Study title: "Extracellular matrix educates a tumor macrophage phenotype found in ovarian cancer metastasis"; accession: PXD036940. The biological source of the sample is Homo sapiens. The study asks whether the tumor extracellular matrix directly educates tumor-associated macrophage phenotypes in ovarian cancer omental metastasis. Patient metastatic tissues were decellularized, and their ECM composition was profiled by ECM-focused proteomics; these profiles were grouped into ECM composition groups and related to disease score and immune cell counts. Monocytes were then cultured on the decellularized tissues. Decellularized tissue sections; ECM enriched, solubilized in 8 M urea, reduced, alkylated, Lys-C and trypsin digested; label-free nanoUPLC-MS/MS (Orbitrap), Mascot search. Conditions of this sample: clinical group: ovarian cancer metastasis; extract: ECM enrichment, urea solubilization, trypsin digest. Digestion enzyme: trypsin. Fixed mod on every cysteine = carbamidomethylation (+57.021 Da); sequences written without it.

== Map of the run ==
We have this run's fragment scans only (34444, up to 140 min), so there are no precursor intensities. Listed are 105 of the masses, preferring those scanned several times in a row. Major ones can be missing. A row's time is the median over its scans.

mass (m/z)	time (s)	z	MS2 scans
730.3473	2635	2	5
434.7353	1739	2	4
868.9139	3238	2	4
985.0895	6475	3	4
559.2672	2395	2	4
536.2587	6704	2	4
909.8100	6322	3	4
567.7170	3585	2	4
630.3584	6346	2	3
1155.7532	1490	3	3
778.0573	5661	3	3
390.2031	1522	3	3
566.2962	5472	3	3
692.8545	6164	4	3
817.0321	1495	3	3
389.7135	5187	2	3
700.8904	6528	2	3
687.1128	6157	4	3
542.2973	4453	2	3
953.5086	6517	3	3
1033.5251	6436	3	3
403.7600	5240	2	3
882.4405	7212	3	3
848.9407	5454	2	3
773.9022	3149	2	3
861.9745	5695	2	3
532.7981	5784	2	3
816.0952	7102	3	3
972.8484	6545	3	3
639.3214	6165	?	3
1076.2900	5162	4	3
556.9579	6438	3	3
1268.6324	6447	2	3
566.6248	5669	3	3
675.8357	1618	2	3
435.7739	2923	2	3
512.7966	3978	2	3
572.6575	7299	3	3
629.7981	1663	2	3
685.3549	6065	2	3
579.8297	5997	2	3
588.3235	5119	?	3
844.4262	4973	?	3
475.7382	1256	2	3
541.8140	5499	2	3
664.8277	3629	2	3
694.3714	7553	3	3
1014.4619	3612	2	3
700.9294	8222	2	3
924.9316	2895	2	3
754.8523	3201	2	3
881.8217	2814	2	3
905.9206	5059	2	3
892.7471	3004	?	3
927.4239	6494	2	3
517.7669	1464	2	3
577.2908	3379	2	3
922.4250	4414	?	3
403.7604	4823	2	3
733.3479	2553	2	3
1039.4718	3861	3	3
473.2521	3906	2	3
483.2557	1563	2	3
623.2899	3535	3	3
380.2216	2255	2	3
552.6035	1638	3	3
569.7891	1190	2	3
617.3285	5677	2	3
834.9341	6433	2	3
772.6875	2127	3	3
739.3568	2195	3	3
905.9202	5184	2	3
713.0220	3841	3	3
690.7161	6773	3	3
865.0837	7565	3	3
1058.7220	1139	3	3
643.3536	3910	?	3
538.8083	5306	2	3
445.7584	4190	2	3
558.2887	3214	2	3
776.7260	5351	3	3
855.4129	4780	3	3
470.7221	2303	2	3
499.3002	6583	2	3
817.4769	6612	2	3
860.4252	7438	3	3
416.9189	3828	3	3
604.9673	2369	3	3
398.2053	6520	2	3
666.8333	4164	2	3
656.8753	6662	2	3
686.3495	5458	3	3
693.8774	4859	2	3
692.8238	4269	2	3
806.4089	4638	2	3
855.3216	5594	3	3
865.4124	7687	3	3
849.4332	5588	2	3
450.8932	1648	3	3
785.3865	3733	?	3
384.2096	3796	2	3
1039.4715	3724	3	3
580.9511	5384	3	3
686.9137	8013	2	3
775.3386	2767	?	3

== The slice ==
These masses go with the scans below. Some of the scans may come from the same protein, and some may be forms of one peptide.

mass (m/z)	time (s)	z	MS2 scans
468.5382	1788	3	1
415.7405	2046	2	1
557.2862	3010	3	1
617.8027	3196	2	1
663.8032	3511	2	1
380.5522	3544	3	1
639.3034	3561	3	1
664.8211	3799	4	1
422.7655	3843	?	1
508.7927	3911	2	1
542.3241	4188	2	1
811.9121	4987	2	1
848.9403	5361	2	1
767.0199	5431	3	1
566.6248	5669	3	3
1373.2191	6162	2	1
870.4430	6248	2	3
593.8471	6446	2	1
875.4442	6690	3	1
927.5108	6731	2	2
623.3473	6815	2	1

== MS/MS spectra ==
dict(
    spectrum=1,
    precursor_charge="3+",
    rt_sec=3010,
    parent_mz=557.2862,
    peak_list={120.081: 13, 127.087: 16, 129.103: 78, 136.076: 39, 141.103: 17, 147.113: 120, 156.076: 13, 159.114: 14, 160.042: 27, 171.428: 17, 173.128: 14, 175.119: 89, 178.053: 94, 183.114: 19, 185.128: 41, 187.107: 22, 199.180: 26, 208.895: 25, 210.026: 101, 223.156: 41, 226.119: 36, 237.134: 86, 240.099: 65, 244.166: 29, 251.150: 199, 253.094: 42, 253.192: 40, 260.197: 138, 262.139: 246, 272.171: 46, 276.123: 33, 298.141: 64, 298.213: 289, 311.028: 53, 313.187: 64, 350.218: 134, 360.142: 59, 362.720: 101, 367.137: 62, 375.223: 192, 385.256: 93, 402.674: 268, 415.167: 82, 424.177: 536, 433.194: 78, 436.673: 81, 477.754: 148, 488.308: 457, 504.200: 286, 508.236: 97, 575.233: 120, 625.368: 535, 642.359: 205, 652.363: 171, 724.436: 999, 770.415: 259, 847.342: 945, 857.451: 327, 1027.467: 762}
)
What each peak is: y6 724.436, b8 847.342, b10-H2O 1027.467, b8^2 424.177, y5 625.368, y4 488.308, b4 504.200, y2 262.139, internal HL 251.150, y3 375.223, y12^2 652.363, internal VHL 350.218, y1 147.113, b5 575.233, y6^2 362.720, internal VH 237.134, b8-H2O^2 415.167, y1-H2O 129.103, y5^2 313.187, b3 367.137, internal DH 253.094, internal HL-CO 223.156
Best candidate: [Carbamyl]-ADHHATNGVVHLIDK
Estimated confidence: 0.90

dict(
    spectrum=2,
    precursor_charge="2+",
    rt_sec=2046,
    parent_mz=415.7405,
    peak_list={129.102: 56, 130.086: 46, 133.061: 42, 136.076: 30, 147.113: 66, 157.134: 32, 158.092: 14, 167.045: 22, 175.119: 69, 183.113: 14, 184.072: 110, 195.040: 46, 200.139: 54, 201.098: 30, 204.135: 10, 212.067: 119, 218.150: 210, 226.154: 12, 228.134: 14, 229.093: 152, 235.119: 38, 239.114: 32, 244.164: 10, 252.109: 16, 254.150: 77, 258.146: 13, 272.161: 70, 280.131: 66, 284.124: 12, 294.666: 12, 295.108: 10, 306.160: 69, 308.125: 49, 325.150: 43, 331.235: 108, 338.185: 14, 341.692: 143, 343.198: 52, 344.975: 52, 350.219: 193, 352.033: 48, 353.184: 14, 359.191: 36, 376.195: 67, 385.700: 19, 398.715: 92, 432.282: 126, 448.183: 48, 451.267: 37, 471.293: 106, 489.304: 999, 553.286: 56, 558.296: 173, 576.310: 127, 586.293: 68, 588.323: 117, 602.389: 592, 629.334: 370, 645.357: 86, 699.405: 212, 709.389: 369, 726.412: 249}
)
What each peak is: y5 489.304, y6 602.389, y7-NH3 699.405, y2 218.150, b2 229.093, y4 432.282, b2-NH3 212.067, y3 331.235, y5-H2O 471.293, internal LGT-H2O 254.150, internal LGT 272.161, y1 147.113, y1-H2O 129.102, y2-H2O 200.139, internal GTIA 343.198, y1-NH3 130.086, b3-NH3 325.150, a2 201.098, internal NL 228.134
Best candidate: NNLGTIAK
Estimated confidence: 0.99

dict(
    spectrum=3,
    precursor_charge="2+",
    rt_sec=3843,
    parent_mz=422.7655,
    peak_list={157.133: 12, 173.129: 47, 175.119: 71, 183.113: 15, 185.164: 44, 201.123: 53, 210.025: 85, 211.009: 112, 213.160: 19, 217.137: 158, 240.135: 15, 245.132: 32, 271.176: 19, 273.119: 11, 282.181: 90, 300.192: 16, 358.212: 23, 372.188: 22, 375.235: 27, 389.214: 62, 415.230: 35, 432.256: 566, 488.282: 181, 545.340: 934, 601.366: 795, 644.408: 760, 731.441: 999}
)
What each peak is: y7 731.441, y5 545.340, y6 644.408, y4 432.256, b3-H2O 282.181, y1 175.119, b2 201.123, a2 173.129, internal VI-CO 185.164, y4-NH3 415.230, y3 375.235, y3-NH3 358.212, y2-NH3 271.176, internal VI 213.160, b3 300.192, b2-H2O 183.113
Best candidate: LSVIGSIR
Estimated confidence: 0.99

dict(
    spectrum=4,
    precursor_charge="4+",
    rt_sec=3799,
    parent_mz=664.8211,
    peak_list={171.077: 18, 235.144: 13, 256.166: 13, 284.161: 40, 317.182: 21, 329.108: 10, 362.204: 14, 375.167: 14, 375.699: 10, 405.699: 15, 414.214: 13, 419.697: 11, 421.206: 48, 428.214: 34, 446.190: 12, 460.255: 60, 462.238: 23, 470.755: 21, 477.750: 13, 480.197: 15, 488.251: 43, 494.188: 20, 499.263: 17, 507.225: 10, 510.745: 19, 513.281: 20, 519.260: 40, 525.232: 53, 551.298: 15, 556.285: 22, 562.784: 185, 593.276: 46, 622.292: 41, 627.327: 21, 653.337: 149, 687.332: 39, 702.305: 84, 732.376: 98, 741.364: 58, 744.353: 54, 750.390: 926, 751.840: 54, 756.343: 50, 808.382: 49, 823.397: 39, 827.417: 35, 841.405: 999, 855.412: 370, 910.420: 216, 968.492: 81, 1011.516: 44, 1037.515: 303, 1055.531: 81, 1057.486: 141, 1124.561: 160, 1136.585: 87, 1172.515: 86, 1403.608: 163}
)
What each peak is: y7 750.390, b7 855.412, b9-H2O 1037.515, y8 910.420, y13 1403.608, y6 653.337, y9 1057.486, y7-H2O 732.376, b10-H2O 1136.585, y10 1172.515, y13^2 702.305, b8 968.492, b9 1055.531, b6 741.364, y14^2 751.840, b9-H2O^2 519.260, a7 827.417, b7^2 428.214, y5 556.285, b5 627.327, b4 513.281, y4 499.263, internal HNNN 480.197, y3 362.204, internal YLH 414.214, a2 235.144, internal VVG 256.166, b7-NH3^2 419.697, y7^2 375.699
Best candidate: VYLHNNNISVVGSSDFCPPGHNTK
Estimated confidence: 0.99

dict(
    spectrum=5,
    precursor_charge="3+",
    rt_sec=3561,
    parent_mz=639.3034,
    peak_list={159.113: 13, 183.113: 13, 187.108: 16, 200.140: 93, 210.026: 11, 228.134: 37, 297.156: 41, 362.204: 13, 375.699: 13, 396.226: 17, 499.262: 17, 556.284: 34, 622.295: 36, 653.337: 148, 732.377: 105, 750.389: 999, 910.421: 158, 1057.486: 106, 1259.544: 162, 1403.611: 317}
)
Relative to scan 4, this peptide measures about 740.37 Da lighter. The peaks in common include that scan's y4, y5, y6, y7, y7^2, y8, y9 and y13.
What each peak is: y7 750.389, y13 1403.611, y11 1259.544, y8 910.421, y6 653.337, y9 1057.486, y7-H2O 732.377, a2 200.140, b3-H2O 297.156, b2 228.134, y5 556.284, y4 499.262, b4-H2O 396.226, internal SV 187.108, y7^2 375.699, internal SV-CO 159.113, y3 362.204
Best candidate: NISVVGSSDFCPPGHNTK
Estimated confidence: 0.99

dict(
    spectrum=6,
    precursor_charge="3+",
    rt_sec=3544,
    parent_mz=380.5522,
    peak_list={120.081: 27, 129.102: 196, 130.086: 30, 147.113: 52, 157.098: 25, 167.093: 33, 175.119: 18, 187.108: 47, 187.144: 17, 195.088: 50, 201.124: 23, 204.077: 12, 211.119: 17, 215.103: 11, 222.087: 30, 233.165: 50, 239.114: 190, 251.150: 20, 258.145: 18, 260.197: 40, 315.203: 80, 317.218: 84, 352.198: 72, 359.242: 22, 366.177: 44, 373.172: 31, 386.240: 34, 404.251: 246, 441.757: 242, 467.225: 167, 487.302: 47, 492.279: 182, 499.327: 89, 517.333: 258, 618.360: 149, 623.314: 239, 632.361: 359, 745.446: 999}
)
What each peak is: y7 745.446, y6 632.361, y5 517.333, y4 404.251, y8^2 441.757, b6 623.314, a2 129.102, internal TH 239.114, y9^2 492.279, internal THLN[Deamidated] 467.225, y5-H2O 499.327, y3 317.218, internal THL 352.198, y1 147.113, internal HLN[Deamidated] 366.177, y2 260.197, y4-H2O 386.240, internal N[Deamidated]ISG 373.172, y1-NH3 130.086, b2 157.098, internal VT 201.124, internal HL 251.150, b3 258.145, internal TH-CO 211.119
Best candidate: GVTHLN[Deamidated]ISGLK
Estimated confidence: 0.99

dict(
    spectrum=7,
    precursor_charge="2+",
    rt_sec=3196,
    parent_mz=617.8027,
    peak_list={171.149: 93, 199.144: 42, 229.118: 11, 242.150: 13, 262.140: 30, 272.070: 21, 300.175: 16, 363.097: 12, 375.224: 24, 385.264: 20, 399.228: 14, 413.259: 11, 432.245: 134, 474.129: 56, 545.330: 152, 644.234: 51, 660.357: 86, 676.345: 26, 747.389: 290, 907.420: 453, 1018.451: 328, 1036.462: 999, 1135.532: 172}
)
What each peak is: y9 1036.462, y8 907.420, y9-H2O 1018.451, y7 747.389, y10 1135.532, y5 545.330, y4 432.245, a2 171.149, y6 660.357, b2 199.144, y2 262.140, y3 375.224, internal CSD 363.097, internal VQ[Deamidated] 229.118
Best candidate: VVQ[Deamidated]CSDLGLDK
Estimated confidence: 0.99

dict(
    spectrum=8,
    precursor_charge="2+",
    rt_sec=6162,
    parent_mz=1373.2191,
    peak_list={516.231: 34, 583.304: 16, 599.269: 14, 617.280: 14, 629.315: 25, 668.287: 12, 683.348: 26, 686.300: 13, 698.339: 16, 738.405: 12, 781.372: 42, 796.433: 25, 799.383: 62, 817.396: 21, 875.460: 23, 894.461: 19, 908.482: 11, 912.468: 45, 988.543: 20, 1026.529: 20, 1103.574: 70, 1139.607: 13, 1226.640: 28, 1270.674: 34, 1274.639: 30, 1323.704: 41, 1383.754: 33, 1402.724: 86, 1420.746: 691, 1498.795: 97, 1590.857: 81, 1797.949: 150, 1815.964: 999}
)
What each peak is: y17 1815.964, y13 1420.746, y17-H2O 1797.949, y13-H2O 1402.724, y15 1590.857, b8-H2O 799.383, b9-H2O 912.468, y12 1323.704, b5 516.231, y11 1226.640, y6 683.348, b6 629.315, y7 796.433, b8 817.396, y9 1026.529, y10 1139.607, y17^2 908.482
Best candidate: IADTN[Deamidated]ITSIPQGLPPSLTELHLDGNK
Estimated confidence: 0.80
Also possible: anything else, probability 0.20

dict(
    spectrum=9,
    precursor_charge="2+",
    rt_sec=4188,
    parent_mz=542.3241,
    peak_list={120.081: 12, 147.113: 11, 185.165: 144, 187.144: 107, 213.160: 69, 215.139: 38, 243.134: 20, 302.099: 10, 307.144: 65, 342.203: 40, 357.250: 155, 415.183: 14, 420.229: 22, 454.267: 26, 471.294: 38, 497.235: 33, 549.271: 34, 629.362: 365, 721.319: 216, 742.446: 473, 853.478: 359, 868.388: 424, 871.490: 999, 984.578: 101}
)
What each peak is: y8 871.490, y7 742.446, y6 629.362, y8-H2O 853.478, y3 357.250, a2 185.165, y9 984.578, b2 213.160, b3 342.203, y4 471.294, internal IE-CO 215.139, y4-NH3 454.267, internal IE 243.134, y1 147.113
Best candidate: VIELGTNPLK
Estimated confidence: 0.99

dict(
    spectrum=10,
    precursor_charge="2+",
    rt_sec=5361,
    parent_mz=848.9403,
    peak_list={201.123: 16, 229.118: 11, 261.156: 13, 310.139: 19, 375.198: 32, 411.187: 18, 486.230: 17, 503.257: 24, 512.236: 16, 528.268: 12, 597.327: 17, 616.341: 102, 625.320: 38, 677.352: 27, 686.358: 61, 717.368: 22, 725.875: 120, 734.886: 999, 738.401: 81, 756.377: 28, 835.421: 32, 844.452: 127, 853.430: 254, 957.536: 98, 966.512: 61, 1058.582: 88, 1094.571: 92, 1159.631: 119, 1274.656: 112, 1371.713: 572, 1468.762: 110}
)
What each peak is: y13^2 734.886, y12 1371.713, b8 853.430, y7 844.452, y13-H2O^2 725.875, y10 1159.631, y11 1274.656, y13 1468.762, y5 616.341, y8 957.536, y9 1058.582, y12^2 686.358, b9 966.512, internal PPDTTL 625.320, b8-H2O 835.421, y3 375.198, y12-H2O^2 677.352, y4 503.257, internal PPD 310.139, internal PPDT 411.187, y4-NH3 486.230, a2 201.123, internal PPDTT 512.236, y2 261.156, internal PDTTL 528.268, b2 229.118
Best candidate: DLPPDTTLLDLQNNK
Estimated confidence: 0.99

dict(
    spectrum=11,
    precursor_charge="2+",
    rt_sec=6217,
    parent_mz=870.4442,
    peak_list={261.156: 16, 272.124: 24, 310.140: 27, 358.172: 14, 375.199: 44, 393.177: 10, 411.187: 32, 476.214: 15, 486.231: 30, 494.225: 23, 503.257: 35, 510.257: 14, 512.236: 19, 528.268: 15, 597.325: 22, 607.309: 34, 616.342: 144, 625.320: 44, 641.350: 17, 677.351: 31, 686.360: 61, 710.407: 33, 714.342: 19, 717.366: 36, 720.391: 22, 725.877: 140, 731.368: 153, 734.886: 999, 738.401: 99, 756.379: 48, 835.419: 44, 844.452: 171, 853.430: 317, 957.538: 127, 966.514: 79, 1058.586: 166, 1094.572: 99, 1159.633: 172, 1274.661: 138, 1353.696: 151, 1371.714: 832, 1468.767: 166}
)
Compared with scan 10, this peptide measures about 43.01 Da heavier. Shared peaks include that scan's y8, y9, y10, y11, y12, y12^2, y13 and y13^2. Moved by the same mass: scan 10's b2 to 272.124.
What each peak is: y13^2 734.886, y12 1371.714, y10 1159.633, y7 844.452, y13 1468.767, y9 1058.586, y6 731.368, y12-H2O 1353.696, y5 616.342, y13-H2O^2 725.877, y11 1274.661, y8 957.538, y12^2 686.360, y3 375.199, internal PPDTTL 625.320, y4 503.257, internal PPDT 411.187, y12-H2O^2 677.351, y4-NH3 486.231, internal PPD 310.140, b2 272.124, y6-NH3 714.342, internal PPDTT 512.236, internal PDTTLL 641.350, y2 261.156, internal PDTTL 528.268, y3-NH3 358.172
Best candidate: [Carbamyl]-DLPPDTTLLDLQNNK
Estimated confidence: 0.85
Also possible: anything else, probability 0.15

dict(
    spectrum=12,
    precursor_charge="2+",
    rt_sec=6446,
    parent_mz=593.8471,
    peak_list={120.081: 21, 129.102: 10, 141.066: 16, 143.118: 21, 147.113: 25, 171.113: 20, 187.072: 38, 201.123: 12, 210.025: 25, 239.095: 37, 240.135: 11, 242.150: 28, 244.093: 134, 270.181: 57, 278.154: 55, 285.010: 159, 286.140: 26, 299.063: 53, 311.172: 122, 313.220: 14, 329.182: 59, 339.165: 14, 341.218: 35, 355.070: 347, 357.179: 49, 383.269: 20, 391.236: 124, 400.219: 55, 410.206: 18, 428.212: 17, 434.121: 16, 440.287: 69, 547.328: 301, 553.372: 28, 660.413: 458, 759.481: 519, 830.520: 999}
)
What each peak is: y8 830.520, y7 759.481, y6 660.413, y5 547.328, b3 244.093, y3 391.236, a4 329.182, internal VIG 270.181, a5 400.219, y2 278.154, b4 357.179, b2 187.072, internal GLAV 341.218, internal GLA 242.150, internal DGL 286.140, y1 147.113, internal GL-CO 143.118, internal IGVL 383.269, internal GL 171.113, b5-H2O 410.206, b5 428.212, b4-H2O 339.165, y1-H2O 129.102
Best candidate: ADGLAVIGVLMK
Estimated confidence: 0.99

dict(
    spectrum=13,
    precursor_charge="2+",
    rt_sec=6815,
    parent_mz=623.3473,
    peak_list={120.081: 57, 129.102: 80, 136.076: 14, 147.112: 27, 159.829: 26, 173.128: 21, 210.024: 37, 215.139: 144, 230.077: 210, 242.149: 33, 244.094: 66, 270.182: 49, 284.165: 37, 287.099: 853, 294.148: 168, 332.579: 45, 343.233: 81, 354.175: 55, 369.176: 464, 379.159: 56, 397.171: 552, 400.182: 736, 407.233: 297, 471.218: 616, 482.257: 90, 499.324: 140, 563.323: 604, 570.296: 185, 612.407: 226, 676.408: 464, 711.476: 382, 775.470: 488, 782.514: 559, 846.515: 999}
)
What each peak is: y8 846.515, b3 287.099, b4 400.182, b5 471.218, y5 563.323, y8-CH4SO 782.514, y7 775.470, y6 676.408, y7-CH4SO 711.476, y3 407.233, y6-CH4SO 612.407, b2 230.077, b6 570.296, y2 294.148, y5-CH4SO 499.324, y3-CH4SO 343.233, y1-H2O 129.102, internal VIG 270.182, internal GLA 242.149, y1 147.112
Best candidate: [Carbamyl]-ADGLAVIGVLM[Oxidation]K
Estimated confidence: 0.90

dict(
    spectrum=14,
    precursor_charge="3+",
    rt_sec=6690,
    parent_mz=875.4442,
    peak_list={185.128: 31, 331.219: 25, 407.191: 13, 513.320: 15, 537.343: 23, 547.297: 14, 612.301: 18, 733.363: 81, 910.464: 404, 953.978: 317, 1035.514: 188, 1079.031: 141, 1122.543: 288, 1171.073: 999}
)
What each peak is: y21^2 1171.073, y16^2 910.464, y17^2 953.978, y20^2 1122.543, y18^2 1035.514, y19^2 1079.031, y6 733.363, b2 185.128, y2 331.219, y10^2 612.301, y4 547.297
Best candidate: IAVPSSYSPTVALDYVLDADTDRR
Estimated confidence: 0.90

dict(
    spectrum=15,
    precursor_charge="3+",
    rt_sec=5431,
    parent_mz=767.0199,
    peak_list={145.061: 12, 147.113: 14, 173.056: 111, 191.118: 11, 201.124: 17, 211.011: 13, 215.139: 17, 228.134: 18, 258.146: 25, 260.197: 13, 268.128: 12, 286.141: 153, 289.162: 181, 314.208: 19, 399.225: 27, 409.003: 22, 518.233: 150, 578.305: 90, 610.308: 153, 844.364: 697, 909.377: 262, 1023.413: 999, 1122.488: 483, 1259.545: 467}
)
What each peak is: y8 1023.413, y14^2 844.364, y9 1122.488, y10 1259.545, y7 909.377, y2 289.162, b2 286.141, y4 518.233, b1 173.056, b3 399.225, a2 258.146, internal IN 228.134, a1 145.061, b2-H2O 268.128
Best candidate: [Carbamyl]-EIINVGHSFHVNFEDNDNR
Estimated confidence: 0.90

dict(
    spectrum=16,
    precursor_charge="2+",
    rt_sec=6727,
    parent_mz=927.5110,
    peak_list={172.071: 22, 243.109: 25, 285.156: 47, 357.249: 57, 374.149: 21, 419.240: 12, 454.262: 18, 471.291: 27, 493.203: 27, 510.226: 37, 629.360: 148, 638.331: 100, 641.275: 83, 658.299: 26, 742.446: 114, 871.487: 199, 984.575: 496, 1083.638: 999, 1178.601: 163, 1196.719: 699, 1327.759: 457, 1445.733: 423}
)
Relative to scan 9, the neutral mass is about 770.37 Da heavier. The peaks in common include that scan's y3, y4, y6, y7, y8 and y9.
What each peak is: y10 1083.638, y11 1196.719, y9 984.575, y12 1327.759, y8 871.487, y6 629.360, y7 742.446, b6-NH3 641.275, y3 357.249, b3 285.156, b5-NH3 510.226, y4 471.291, b6 658.299, internal NQ 243.109, b2 172.071, internal NQM 374.149, y4-NH3 454.262
Best candidate: NGLNQMIVIELGTNPLK
Estimated confidence: 0.99

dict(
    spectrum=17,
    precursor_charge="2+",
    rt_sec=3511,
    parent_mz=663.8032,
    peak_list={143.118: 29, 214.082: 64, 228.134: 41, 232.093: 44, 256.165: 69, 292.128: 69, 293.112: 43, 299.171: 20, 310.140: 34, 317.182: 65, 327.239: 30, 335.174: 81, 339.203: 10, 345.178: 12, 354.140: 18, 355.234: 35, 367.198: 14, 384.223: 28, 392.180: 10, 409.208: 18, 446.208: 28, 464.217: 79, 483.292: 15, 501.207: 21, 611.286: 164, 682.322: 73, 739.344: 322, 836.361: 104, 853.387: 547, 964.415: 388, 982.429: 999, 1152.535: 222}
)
What each peak is: y9 982.429, y8 853.387, y9-H2O 964.415, y7 739.344, y11 1152.535, y5 611.286, y8-NH3 836.361, y3 335.174, y4 464.217, y6 682.322, a4 317.182, b3-H2O 214.082, b3 232.093, y4-H2O 446.208, b4 345.178
Best candidate: SSGIENGAFQ[Deamidated]GMK
Estimated confidence: 0.99

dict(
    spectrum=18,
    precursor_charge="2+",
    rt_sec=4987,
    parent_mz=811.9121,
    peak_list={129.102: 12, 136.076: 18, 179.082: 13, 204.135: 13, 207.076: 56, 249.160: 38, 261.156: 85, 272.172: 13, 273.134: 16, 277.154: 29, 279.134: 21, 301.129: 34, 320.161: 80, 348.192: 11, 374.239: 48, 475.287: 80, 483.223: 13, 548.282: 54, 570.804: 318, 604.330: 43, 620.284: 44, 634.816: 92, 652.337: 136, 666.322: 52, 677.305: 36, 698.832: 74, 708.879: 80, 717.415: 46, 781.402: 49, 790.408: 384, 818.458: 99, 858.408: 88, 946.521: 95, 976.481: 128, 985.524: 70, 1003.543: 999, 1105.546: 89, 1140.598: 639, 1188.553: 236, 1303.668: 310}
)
What each peak is: y10 1003.543, y11 1140.598, y11^2 570.804, y12 1303.668, y12^2 652.337, y8 818.458, y9 946.521, y3 261.156, y5 475.287, y13^2 708.879, b2 320.161, y10-H2O 985.524, b1 207.076, y4 374.239, y7 717.415, b4 620.284, y6 604.330, internal LY-CO 249.160, b5 677.305, internal YH 301.129, internal LY 277.154, imm. Y 136.076, internal YH-CO 273.134, a1 179.082, b3 483.223, y2 204.135, y1-H2O 129.102
Best candidate: [Carbamyl]-YLYHGQTLETLGGK
Estimated confidence: 0.85
Also possible: anything else, probability 0.15

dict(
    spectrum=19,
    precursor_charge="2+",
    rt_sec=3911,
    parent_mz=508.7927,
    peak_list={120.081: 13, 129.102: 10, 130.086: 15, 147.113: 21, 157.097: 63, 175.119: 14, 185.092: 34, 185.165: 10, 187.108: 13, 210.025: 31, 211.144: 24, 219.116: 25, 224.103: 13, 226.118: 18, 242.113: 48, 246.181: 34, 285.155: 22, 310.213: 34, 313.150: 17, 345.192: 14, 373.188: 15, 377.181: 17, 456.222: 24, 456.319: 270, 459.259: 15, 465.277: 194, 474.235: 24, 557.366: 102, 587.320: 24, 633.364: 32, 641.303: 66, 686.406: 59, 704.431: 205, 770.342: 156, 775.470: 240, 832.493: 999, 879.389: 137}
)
What each peak is: y8 832.493, y4 456.319, y7 775.470, y6 704.431, y9^2 465.277, y5 557.366, a2 157.097, b3 242.113, b2 185.092, internal PLV 310.213, y2 246.181, internal PGAFT 474.235, internal PL 211.144, a4 285.155, y1 147.113, internal PGA 226.118, b4 313.150, internal GAFT 377.181, internal FTPL 459.259, y1-NH3 130.086, internal PGAF 373.188, imm. F 120.081, b3-H2O 224.103, y1-H2O 129.102
Best candidate: SPGAFTPLVK
Estimated confidence: 0.99

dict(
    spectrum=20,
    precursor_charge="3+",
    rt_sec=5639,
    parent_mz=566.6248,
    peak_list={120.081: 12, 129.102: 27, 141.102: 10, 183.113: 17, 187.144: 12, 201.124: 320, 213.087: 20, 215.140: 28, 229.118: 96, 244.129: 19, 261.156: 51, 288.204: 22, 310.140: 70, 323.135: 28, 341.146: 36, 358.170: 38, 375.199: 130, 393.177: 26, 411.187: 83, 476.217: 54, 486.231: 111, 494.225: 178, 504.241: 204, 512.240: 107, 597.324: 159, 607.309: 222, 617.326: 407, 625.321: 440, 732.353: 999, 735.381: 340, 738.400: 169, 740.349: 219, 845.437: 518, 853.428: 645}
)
Compared with scan 10, this peptide measures about 0.99 Da heavier. Recurring here: that scan's b2, b8, y2 and y3. Shifted by that mass, divided by the ion's charge: scan 10's y4 to 504.241, y5 to 617.326, y7 to 845.437, y13^2 to 735.381.
What each peak is: y6 732.353, b8 853.428, y7 845.437, internal PPDTTL 625.321, y5 617.326, y13^2 735.381, a2 201.124, b7 740.349, y4 504.241, y3 375.199, y4-H2O 486.231, b2 229.118, internal PPDT 411.187, internal PPD 310.140, y2 261.156, y3-NH3 358.170, internal TL 215.140, y1-H2O 129.102, internal PD 213.087, y2-NH3 244.129, internal TL-CO 187.144
Best candidate: DLPPDTTLLDLQ[Deamidated]NNK
Estimated confidence: 0.98

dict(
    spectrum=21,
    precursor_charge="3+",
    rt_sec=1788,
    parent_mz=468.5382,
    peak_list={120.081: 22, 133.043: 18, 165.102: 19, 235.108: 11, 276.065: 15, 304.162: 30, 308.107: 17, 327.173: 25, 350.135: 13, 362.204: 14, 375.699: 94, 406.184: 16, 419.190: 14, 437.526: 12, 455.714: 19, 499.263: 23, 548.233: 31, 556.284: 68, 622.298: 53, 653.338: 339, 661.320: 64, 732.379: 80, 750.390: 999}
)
Against scan 5, the neutral mass is about 512.30 Da lighter. Recurring here: scan 5's y3, y4, y5, y6, y7 and y7^2.
What each peak is: y7 750.390, y6 653.338, y7^2 375.699, y7-H2O 732.379, y5 556.284, y6^2 327.173, y4 499.263, imm. F 120.081, y8^2 455.714, imm. C(cam) 133.043, internal FC 308.107, internal PGHN 406.184, y3 362.204, internal SDF 350.135
Best candidate: GSSDFCPPGHNTK
Estimated confidence: 0.99

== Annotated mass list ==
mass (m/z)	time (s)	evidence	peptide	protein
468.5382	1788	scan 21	GSSDFCPPGHNTK	DCN
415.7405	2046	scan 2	NNLGTIAK	HSP90AA1 (or a close relative)
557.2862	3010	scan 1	[Carbamyl]-ADHHATNGVVHLIDK	TGFBI
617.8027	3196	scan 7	VVQ[Deamidated]CSDLGLDK	DCN
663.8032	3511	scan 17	SSGIENGAFQ[Deamidated]GMK	DCN
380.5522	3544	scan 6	GVTHLN[Deamidated]ISGLK	LRP1
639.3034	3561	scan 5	NISVVGSSDFCPPGHNTK	DCN
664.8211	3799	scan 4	VYLHNNNISVVGSSDFCPPGHNTK	DCN
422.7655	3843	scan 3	LSVIGSIR	LRP1
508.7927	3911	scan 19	SPGAFTPLVK	DCN
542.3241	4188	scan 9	VIELGTNPLK	DCN
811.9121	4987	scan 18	[Carbamyl]-YLYHGQTLETLGGK	TGFBI
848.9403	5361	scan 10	DLPPDTTLLDLQNNK	DCN
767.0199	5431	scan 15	[Carbamyl]-EIINVGHSFHVNFEDNDNR	CA1
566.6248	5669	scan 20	DLPPDTTLLDLQ[Deamidated]NNK	DCN
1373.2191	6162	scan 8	IADTN[Deamidated]ITSIPQGLPPSLTELHLDGNK (uncertain)	DCN, if the peptide is right
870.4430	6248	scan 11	[Carbamyl]-DLPPDTTLLDLQNNK	DCN
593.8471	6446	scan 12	ADGLAVIGVLMK	CA1
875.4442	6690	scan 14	IAVPSSYSPTVALDYVLDADTDRR	ITGA7
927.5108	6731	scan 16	NGLNQMIVIELGTNPLK	DCN
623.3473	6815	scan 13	[Carbamyl]-ADGLAVIGVLM[Oxidation]K	CA1

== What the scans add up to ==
- Scans 1 and 18: 2 peptides of Transforming growth factor-beta-induced protein ig-h3 (TGFBI, Q15582). These scans cover residues 220-234 and 448-461 of its 683 residues.
- Scans 3 and 6: 2 peptides of Prolow-density lipoprotein receptor-related protein 1 (LRP1, Q07954). These scans cover residues 3948-3958 and 4066-4073 of its 4544 residues.
- Scans 4, 5, 7, 9, 10, 11, 16, 17, 19, 20 and 21: 9 peptides of Decorin (DCN, P07585). These scans cover residues 64-74, 78-92, 121-130, 171-200 and 297-320 of its 359 residues. Scan 8 may belong here too.
- Scans 12, 13 and 15: 2 peptides of Carbonic anhydrase 1 (CA1, P00915). These scans cover residues 59-77 and 139-150 of its 261 residues.